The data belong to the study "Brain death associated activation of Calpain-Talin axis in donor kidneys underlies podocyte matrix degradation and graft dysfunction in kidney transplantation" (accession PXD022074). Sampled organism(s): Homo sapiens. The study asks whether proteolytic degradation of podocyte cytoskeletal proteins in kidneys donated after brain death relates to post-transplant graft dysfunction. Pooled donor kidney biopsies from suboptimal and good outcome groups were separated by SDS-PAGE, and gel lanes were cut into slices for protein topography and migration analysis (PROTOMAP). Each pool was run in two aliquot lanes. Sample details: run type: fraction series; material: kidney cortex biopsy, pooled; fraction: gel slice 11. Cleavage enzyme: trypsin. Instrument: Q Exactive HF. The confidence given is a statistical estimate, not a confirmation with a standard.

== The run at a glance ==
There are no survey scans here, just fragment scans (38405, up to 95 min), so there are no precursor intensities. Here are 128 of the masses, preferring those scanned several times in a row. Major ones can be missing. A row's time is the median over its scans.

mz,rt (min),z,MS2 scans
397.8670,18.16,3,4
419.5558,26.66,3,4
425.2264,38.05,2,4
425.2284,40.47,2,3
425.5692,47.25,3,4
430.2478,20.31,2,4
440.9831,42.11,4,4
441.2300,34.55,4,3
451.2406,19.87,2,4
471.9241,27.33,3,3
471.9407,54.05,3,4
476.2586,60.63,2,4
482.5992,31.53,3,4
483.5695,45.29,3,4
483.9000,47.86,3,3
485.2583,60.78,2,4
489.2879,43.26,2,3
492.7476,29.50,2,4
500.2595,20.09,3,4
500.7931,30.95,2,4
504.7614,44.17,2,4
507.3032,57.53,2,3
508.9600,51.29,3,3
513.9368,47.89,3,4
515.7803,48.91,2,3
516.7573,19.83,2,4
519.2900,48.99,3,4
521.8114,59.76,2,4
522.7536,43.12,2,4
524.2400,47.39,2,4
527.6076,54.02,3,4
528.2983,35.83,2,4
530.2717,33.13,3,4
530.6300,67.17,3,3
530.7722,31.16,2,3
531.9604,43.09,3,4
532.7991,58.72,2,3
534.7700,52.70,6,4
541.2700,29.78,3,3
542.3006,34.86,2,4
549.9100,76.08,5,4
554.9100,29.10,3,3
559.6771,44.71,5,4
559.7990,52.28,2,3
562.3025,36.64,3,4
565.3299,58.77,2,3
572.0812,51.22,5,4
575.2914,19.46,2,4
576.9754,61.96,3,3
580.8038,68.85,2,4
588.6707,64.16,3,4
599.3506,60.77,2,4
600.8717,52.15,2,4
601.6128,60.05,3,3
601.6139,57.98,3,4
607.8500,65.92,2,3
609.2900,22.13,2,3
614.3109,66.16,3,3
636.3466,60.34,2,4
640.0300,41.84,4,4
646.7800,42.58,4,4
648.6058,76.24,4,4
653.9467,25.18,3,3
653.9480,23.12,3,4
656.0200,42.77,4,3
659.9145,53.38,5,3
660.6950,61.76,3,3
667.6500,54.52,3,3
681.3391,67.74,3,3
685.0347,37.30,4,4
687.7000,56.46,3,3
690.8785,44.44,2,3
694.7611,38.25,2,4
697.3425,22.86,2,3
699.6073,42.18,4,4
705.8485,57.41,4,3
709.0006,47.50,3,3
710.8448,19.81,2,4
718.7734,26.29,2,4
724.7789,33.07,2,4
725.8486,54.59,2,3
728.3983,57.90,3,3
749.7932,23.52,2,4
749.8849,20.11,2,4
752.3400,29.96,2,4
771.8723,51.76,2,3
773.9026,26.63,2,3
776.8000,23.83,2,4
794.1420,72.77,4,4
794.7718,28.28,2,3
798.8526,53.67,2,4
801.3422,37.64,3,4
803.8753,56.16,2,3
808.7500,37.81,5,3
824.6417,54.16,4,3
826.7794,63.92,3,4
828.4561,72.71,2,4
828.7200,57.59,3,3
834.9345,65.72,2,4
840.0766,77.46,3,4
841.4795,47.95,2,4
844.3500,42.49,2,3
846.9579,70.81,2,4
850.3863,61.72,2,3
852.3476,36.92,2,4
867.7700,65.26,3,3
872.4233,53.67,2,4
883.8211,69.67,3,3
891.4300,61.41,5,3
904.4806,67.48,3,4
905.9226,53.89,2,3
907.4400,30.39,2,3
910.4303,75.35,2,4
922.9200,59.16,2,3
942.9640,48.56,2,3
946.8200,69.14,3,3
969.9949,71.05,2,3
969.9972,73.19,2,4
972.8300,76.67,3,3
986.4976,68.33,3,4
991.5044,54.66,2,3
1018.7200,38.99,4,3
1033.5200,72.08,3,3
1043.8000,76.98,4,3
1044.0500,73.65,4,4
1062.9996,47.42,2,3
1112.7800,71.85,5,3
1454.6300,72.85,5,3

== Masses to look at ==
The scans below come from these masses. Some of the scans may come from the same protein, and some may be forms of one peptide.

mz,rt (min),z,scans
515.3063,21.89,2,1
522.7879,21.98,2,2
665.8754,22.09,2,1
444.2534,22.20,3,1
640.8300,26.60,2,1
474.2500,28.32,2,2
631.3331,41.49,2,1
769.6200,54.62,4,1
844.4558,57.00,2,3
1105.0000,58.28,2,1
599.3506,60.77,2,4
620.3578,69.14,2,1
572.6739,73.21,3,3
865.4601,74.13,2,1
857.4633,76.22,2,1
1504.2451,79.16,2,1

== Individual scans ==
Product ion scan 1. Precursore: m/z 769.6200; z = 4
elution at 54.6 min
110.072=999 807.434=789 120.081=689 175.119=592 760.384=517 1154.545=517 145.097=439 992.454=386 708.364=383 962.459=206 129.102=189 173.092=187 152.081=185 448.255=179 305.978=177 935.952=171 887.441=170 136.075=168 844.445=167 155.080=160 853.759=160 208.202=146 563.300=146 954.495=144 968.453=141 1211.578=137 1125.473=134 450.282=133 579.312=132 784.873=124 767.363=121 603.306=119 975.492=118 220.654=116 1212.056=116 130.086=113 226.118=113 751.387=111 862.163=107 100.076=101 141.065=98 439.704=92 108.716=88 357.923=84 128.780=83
Annotated peaks: {"Imm-H": 110.07, "Imm-F": 120.08, "a2": 145.10, "b2-H2O": 155.08, "b2": 173.09, "y1": 175.12, "b3-H2O": 226.12, "y3": 450.28, "y13^3": 563.30, "y4": 579.31, "y9^2": 603.31, "y5": 708.36, "b8": 767.36, "y6": 807.43, "y13^2": 844.45, "y7": 954.50, "y15^2": 975.49, "b19^2": 992.45, "b12": 1125.47, "y19^2": 1154.55}
Shortlist:
  ATAGDTHLGGEDFDNRLVNHFVEEFKR with an M+1 precursor | 85%
From: Heat shock 70 kDa protein 1A (HSPA1A, P0DMV8)

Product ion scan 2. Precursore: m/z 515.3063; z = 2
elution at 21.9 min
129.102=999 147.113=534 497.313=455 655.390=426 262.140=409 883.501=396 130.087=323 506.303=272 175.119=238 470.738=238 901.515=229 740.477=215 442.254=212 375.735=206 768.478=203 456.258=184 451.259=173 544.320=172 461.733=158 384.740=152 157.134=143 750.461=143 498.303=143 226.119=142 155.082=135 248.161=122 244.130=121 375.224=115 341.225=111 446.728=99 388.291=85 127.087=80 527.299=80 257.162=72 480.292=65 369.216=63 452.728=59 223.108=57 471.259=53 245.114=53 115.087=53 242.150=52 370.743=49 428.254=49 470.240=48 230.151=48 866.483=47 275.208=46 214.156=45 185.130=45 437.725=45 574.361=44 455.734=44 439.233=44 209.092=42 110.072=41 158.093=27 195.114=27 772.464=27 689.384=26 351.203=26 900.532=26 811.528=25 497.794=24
Annotated peaks: {"y1-H2O": 129.10, "y1-NH3": 130.09, "y1": 147.11, "a2": 157.13, "b2": 185.13, "y2-H2O": 244.13, "y2-NH3": 245.11, "y2": 262.14, "y3": 375.22, "b7-H2O^2": 375.74, "b7^2": 384.74, "int. DAKL": 428.25, "b4-NH3": 439.23, "b8^2": 442.25, "b4": 456.26, "precursor-H2O^2": 506.30, "b5": 527.30, "y5": 574.36, "b6": 655.39, "y6": 689.38, "a7": 740.48, "b7-H2O": 750.46, "b7": 768.48, "b8": 883.50}
Shortlist:
  ALRDAKLDK | 99%
From: Heat shock 70 kDa protein 1A (HSPA1A, P0DMV8) (or a close relative)

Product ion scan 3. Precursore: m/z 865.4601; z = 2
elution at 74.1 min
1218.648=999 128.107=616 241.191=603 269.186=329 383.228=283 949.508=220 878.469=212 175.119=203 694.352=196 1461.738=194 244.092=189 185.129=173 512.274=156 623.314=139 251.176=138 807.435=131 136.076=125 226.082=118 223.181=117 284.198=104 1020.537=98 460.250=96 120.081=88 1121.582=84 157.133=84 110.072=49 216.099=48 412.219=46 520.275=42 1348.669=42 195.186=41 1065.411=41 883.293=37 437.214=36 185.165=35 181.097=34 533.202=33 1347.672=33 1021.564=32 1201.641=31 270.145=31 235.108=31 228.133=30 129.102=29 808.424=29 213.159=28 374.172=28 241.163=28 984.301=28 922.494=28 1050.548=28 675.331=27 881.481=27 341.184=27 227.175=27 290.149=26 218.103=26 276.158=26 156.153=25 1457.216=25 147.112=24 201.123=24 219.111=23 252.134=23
Annotated peaks: {"a1": 128.11, "Imm-Y": 136.08, "int. AI-CO": 157.13, "y1": 175.12, "int. AI": 185.13, "int. NE-CO": 216.10, "int. NE-H2O": 226.08, "int. IN": 228.13, "int. AY": 235.11, "a2": 241.19, "int. NE": 244.09, "b2-H2O": 251.18, "int. PTA-H2O": 252.13, "b2": 269.19, "int. PTA": 270.15, "y2": 290.15, "int. PTAA": 341.18, "b3": 383.23, "int. PTAAA": 412.22, "y4": 460.25, "b4": 512.27, "y5": 623.31, "y6": 694.35, "y7": 807.44, "y8": 878.47, "y9": 949.51, "y10": 1020.54, "y11": 1121.58, "y12": 1218.65, "y13": 1347.67, "y13 isotope": 1348.67, "y14": 1461.74}
Shortlist:
  (ac)-IINEPTAAAIAYGLDR | 85%
From: Heat shock 70 kDa protein 1A (HSPA1A, P0DMV8) (or a close relative)

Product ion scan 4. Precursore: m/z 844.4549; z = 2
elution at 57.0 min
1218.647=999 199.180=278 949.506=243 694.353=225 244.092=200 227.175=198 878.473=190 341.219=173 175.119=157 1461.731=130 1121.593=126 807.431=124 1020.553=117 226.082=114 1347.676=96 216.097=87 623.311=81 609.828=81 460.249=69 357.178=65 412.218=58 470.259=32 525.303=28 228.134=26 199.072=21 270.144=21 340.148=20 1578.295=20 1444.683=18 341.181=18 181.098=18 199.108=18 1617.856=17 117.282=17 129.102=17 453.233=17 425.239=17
Against scan 3, the neutral mass is about 42.01 Da lighter. The peaks in common include scan 3's y7, y8, y9, y10, y11, y12, y13 and y14. Shifted by that mass: that scan's b2 to 227.18, b3 to 341.22, b4 to 470.26.
Annotated peaks: {"y1": 175.12, "int. PT-H2O": 181.10, "int. PT": 199.11, "a2": 199.18, "int. NE-CO": 216.10, "int. NE-H2O": 226.08, "b2": 227.18, "int. IN": 228.13, "int. NE": 244.09, "int. PTA": 270.14, "int. PTAA": 341.18, "b3": 341.22, "int. INE": 357.18, "int. PTAAA": 412.22, "b4-NH3": 453.23, "y4": 460.25, "b4": 470.26, "int. PTAAAI": 525.30, "y12^2": 609.83, "y5": 623.31, "y6": 694.35, "y7": 807.43, "y8": 878.47, "y9": 949.51, "y10": 1020.55, "y11": 1121.59, "y12": 1218.65, "y13": 1347.68, "y14-NH3": 1444.68, "y14": 1461.73}
Shortlist:
  IINEPTAAAIAYGLDR | 99%
From: Heat shock 70 kDa protein 1A (HSPA1A, P0DMV8) (or a close relative)

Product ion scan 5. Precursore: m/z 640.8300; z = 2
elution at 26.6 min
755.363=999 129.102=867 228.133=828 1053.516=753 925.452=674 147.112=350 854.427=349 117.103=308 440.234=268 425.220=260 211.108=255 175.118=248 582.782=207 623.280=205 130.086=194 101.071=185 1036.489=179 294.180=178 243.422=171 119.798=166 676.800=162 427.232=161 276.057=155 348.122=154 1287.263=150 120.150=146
Annotated peaks: {"Imm-Q": 101.07, "y1": 175.12, "b2-NH3": 211.11, "b2": 228.13, "b4": 427.23, "y3": 440.23, "y9-NH3^2": 582.78, "y5": 755.36, "y6": 854.43, "y7": 925.45, "y8-NH3": 1036.49, "y8": 1053.52}
Shortlist:
  VQQAVWEHQR | 99%
From: Arylsulfatase L (ARSL, P51690)

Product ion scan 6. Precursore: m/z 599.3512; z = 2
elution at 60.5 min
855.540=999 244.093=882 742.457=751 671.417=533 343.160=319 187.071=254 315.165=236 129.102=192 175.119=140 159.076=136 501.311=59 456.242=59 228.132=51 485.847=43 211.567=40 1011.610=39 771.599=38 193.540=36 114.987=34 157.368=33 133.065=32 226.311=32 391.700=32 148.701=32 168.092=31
Annotated peaks: {"a2": 159.08, "y1": 175.12, "b2": 187.07, "int. LN": 228.13, "b3": 244.09, "a4": 315.17, "b4": 343.16, "b5": 456.24, "y4": 501.31, "y6": 671.42, "y7": 742.46, "y8": 855.54}
Shortlist:
  DAGVIAGLNVLR | 99%
From: Heat shock 70 kDa protein 1A (HSPA1A, P0DMV8) (or a close relative)

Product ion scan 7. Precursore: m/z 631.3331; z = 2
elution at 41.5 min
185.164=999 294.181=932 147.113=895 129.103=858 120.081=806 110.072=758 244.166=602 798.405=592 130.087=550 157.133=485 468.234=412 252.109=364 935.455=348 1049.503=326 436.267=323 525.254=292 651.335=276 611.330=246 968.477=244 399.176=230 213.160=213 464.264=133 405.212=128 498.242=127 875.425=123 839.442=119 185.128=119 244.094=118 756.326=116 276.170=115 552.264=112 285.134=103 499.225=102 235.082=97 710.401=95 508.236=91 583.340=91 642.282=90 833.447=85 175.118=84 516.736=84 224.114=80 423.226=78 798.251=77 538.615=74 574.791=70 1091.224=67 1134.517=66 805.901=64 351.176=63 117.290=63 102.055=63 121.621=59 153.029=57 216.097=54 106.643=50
Annotated peaks: {"Imm-E": 102.06, "Imm-H": 110.07, "Imm-F": 120.08, "y1-H2O": 129.10, "y1-NH3": 130.09, "y1": 147.11, "a2": 185.16, "b2": 213.16, "int. NH-CO": 224.11, "int. NH": 252.11, "y2-H2O": 276.17, "int. HF": 285.13, "y2": 294.18, "int. VNH": 351.18, "int. NHF": 399.18, "y3-H2O": 405.21, "y3": 423.23, "a4": 436.27, "b4": 464.26, "y7^2": 468.23, "y8-NH3^2": 516.74, "y8^2": 525.25, "y4": 552.26, "y9^2": 574.79, "a5": 583.34, "b5": 611.33, "y5": 651.34, "b6": 710.40, "y6": 798.41, "b7": 839.44, "y7": 935.46, "b8": 968.48, "y8": 1049.50}
Shortlist:
  LVNHFVEEFK | 99%
From: Heat shock 70 kDa protein 1A (HSPA1A, P0DMV8)

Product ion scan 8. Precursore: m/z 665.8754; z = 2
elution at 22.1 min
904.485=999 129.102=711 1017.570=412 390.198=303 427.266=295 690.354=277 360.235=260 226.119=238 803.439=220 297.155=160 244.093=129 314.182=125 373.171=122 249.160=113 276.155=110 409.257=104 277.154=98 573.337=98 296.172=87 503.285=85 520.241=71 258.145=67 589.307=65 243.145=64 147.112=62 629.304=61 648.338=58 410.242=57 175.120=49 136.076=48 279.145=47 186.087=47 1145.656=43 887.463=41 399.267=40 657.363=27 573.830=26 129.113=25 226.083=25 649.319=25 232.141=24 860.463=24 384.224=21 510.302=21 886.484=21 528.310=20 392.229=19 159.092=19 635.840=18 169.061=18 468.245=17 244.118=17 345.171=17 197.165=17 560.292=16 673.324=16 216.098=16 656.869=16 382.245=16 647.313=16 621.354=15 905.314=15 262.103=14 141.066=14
Annotated peaks: {"Imm-R": 129.11, "b2-NH3": 169.06, "y1": 175.12, "b2": 186.09, "int. TN": 216.10, "y2": 232.14, "int. NK": 243.15, "b3-H2O": 296.17, "b3-NH3": 297.16, "b3": 314.18, "y3": 360.24, "b4-H2O": 409.26, "b4-NH3": 410.24, "b4": 427.27, "b5-H2O": 510.30, "b5": 528.31, "y10^2": 573.34, "y5": 589.31, "y11-H2O^2": 621.35, "precursor-H2O^2": 656.87, "precursor-NH3^2": 657.36, "y6-NH3": 673.32, "y6": 690.35, "y7": 803.44, "y8-H2O": 886.48, "y8-NH3": 887.46, "y8": 904.49, "y9": 1017.57, "y10": 1145.66}
Shortlist:
  ANKITITNDKGR | 99%
From: Heat shock 70 kDa protein 1A (HSPA1A, P0DMV8) (or a close relative)

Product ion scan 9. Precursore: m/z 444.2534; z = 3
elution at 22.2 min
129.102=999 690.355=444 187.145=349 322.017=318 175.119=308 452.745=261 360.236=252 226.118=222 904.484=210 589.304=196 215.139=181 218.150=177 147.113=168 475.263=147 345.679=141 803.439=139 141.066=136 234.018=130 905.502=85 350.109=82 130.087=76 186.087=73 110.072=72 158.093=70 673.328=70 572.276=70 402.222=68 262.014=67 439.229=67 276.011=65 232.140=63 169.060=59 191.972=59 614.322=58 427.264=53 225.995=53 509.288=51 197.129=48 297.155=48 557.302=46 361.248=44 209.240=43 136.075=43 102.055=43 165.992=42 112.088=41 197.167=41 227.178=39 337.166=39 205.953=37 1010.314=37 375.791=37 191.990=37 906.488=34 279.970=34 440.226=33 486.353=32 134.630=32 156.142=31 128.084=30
The same neutral mass as scan 8, at another charge and at about the same time. The peaks in common include that scan's b4, y1, y2, y3, y5, y6, y7 and y8.
Annotated peaks: {"Imm-R-NH3": 112.09, "a2": 158.09, "b2-NH3": 169.06, "y1": 175.12, "b2": 186.09, "y2": 232.14, "b3-NH3": 297.16, "y6-NH3^2": 337.17, "y6^2": 345.68, "y3": 360.24, "y7^2": 402.22, "b4": 427.26, "y8^2": 452.75, "y4": 475.26, "y9^2": 509.29, "y5-NH3": 572.28, "y5": 589.30, "y6-NH3": 673.33, "y6": 690.36, "y7": 803.44, "y8": 904.48}
Shortlist:
  ANKITITNDKGR | 99%
From: Heat shock 70 kDa protein 1A (HSPA1A, P0DMV8) (or a close relative)

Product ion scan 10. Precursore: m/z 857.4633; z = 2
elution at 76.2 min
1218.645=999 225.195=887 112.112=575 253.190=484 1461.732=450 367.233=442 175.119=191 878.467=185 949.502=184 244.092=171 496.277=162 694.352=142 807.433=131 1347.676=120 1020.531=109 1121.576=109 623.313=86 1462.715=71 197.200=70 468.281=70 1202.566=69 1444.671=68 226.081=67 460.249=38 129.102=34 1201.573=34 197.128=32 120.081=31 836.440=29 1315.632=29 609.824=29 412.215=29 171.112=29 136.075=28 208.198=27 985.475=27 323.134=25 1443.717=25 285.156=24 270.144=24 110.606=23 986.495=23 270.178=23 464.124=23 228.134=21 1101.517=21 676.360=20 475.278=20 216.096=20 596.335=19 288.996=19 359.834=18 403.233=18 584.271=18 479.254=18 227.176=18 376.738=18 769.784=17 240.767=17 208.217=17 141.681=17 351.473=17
Relative to scan 4, this peptide measures about 26.02 Da heavier. Shared peaks include scan 4's y8, y9, y10, y11, y12, y12^2, y13 and y14. Shifted by that mass: that scan's b2 to 253.19, b3 to 367.23, b4 to 496.28.
Annotated peaks: {"a1": 112.11, "Imm-Y": 136.08, "int. GL": 171.11, "y1": 175.12, "int. NE-CO": 216.10, "a2": 225.20, "int. NE-H2O": 226.08, "int. IN": 228.13, "int. NE": 244.09, "b2": 253.19, "int. PTA": 270.14, "b3": 367.23, "y3": 403.23, "int. PTAAA": 412.22, "y4": 460.25, "a4": 468.28, "b4-NH3": 479.25, "b4": 496.28, "y12^2": 609.82, "y5": 623.31, "b6-H2O": 676.36, "y6": 694.35, "y7": 807.43, "b8": 836.44, "y8": 878.47, "y9": 949.50, "y10": 1020.53, "y11": 1121.58, "y12": 1218.65, "y13": 1347.68, "y14-H2O": 1443.72, "y14": 1461.73}
Shortlist:
  (+26)-IINEPTAAAIAYGLDR | 60%
From: Heat shock 70 kDa protein 1A (HSPA1A, P0DMV8) (or a close relative), if the peptide is right

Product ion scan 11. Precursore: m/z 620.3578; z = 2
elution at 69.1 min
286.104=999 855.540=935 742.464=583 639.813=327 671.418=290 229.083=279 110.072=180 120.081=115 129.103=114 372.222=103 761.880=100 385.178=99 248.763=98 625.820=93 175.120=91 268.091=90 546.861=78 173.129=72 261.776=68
Relative to scan 6, the neutral mass is about 42.01 Da heavier. Recurring here: scan 6's y1, y6, y7 and y8. Shifted by that mass: that scan's b2 to 229.08, b3 to 286.10, b4 to 385.18.
Annotated peaks: {"y1": 175.12, "b2": 229.08, "b3-H2O": 268.09, "b3": 286.10, "b4": 385.18, "y6": 671.42, "y7": 742.46, "y8": 855.54}
Shortlist:
  (ac)-DAGVIAGLNVLR | 80%
From: Heat shock 70 kDa protein 1A (HSPA1A, P0DMV8) (or a close relative), if the peptide is right

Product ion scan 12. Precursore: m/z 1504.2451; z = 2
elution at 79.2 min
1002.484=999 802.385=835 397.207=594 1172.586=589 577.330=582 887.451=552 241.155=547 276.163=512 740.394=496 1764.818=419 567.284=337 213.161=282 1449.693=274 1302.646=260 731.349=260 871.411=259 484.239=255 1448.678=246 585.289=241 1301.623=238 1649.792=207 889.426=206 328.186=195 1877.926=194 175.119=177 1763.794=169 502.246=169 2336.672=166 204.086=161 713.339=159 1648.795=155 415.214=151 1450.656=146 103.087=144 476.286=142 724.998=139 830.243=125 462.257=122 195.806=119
Annotated peaks: {"y1": 175.12, "a2": 213.16, "b2": 241.16, "y2": 276.16, "b3": 328.19, "b4-H2O": 397.21, "b4": 415.21, "y4": 476.29, "b5-H2O": 484.24, "b5": 502.25, "y5": 577.33, "b6-H2O": 585.29, "b7-H2O": 713.34, "b7": 731.35, "y6": 740.39, "b8": 802.39, "b9-H2O": 871.41, "y7": 887.45, "b9": 889.43, "y8": 1002.48, "y10": 1172.59, "y11": 1301.62, "y12": 1448.68, "y12 isotope": 1449.69, "y14": 1648.80, "y14 isotope": 1649.79}
Shortlist:
  (+26)-TLSSSTQASLEIDSLFEGIDFYTSITR | 90%
From: Heat shock 70 kDa protein 1A (HSPA1A, P0DMV8)

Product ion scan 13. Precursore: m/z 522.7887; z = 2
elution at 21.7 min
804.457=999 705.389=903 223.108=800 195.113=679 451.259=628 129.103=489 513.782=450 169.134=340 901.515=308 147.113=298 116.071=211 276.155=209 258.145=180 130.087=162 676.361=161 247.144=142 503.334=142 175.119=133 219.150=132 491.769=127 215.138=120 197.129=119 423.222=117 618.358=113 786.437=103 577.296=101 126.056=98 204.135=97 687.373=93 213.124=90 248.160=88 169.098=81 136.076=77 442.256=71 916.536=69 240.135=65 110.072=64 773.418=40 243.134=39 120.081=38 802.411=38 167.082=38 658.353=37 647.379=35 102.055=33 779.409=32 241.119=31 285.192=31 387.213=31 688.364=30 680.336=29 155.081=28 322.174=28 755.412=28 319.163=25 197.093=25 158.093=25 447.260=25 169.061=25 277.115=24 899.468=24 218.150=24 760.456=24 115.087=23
Annotated peaks: {"Imm-E": 102.06, "y1-H2O": 129.10, "y1-NH3": 130.09, "y1": 147.11, "y2": 218.15, "precursor-H2O^2": 513.78}
Shortlist:
  TGKGEKEPAK | 50%
From: Leucine-rich repeat-containing protein 43 (LRRC43, Q8N309), if the peptide is right

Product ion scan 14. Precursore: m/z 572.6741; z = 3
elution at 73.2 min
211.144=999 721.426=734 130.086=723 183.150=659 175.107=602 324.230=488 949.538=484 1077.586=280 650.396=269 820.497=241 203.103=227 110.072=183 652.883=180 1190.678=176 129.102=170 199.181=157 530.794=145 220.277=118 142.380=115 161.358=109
Annotated peaks: {"a2": 175.11, "b2": 203.10, "int. PL": 211.14, "y9-NH3^2": 530.79, "y5": 650.40, "y6": 721.43, "y7": 820.50, "y8": 949.54, "y9": 1077.59, "y10": 1190.68}
Shortlist:
  TTPLILQEVASFLKR | 99%
From: Arylsulfatase L (ARSL, P51690)

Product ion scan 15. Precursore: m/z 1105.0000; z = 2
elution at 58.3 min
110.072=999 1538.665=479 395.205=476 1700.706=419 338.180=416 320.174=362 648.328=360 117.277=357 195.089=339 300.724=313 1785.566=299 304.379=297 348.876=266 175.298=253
Annotated peaks: {"Imm-H": 110.07, "int. HG": 195.09, "b3-H2O": 320.17, "b3": 338.18, "b4": 395.21, "y5": 648.33, "y14": 1700.71}
Shortlist:
  SLHGLYGDNVEEMDWMVGR with an M+1 precursor | 60%
From: Arylsulfatase L (ARSL, P51690), if the peptide is right

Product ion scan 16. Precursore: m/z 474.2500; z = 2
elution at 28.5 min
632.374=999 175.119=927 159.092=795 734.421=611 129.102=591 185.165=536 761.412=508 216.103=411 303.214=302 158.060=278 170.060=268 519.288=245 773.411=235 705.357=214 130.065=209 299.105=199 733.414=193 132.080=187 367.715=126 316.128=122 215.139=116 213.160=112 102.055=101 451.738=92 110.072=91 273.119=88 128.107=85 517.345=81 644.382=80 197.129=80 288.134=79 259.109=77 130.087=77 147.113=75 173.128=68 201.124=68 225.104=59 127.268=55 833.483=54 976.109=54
Annotated peaks: {"Imm-E": 102.06, "Imm-W": 159.09, "int. LS-CO": 173.13, "y1": 175.12, "int. LS": 201.12, "a2": 288.13, "y2": 303.21, "b2": 316.13, "y4": 519.29, "y5": 632.37, "y6": 761.41}
Shortlist:
  WELSEKR | 99%
From: Arylsulfatase L (ARSL, P51690)

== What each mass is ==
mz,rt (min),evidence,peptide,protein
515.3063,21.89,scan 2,ALRDAKLDK,HSPA1A (or a close relative)
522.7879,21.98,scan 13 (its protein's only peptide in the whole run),TGKGEKEPAK (only a guess),"LRRC43, if the peptide is right (rests on one peptide)"
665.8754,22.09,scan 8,ANKITITNDKGR,HSPA1A (or a close relative)
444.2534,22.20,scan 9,ANKITITNDKGR,HSPA1A (or a close relative)
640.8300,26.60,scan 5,VQQAVWEHQR,ARSL
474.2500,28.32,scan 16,WELSEKR,ARSL
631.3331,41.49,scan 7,LVNHFVEEFK,HSPA1A
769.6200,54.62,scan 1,ATAGDTHLGGEDFDNRLVNHFVEEFKR with an M+1 precursor,HSPA1A
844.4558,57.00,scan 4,IINEPTAAAIAYGLDR,HSPA1A (or a close relative)
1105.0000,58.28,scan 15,SLHGLYGDNVEEMDWMVGR with an M+1 precursor (uncertain),"ARSL, if the peptide is right"
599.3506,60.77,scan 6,DAGVIAGLNVLR,HSPA1A (or a close relative)
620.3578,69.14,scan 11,(ac)-DAGVIAGLNVLR (uncertain),"HSPA1A (or a close relative), if the peptide is right"
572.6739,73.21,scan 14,TTPLILQEVASFLKR,ARSL
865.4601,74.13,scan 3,(ac)-IINEPTAAAIAYGLDR,HSPA1A (or a close relative)
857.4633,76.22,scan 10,(+26)-IINEPTAAAIAYGLDR (uncertain),"HSPA1A (or a close relative), if the peptide is right"
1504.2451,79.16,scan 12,(+26)-TLSSSTQASLEIDSLFEGIDFYTSITR,HSPA1A

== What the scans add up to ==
- Scans 1, 2, 3, 4, 6, 7, 8, 9 and 12: 7 peptides of Heat shock 70 kDa protein 1A (HSPA1A, P0DMV8). These scans cover residues 160-187, 221-247, 273-299, 320-328 and 498-509 of its 641 residues. 4 of the peptides could also come from a close relative. Scans 10 and 11 may belong here too.
- Scans 5, 14 and 16: 3 peptides of Arylsulfatase L (ARSL, P51690). These scans cover residues 184-190, 271-285 and 541-550 of its 589 residues. Scan 15 may belong here too.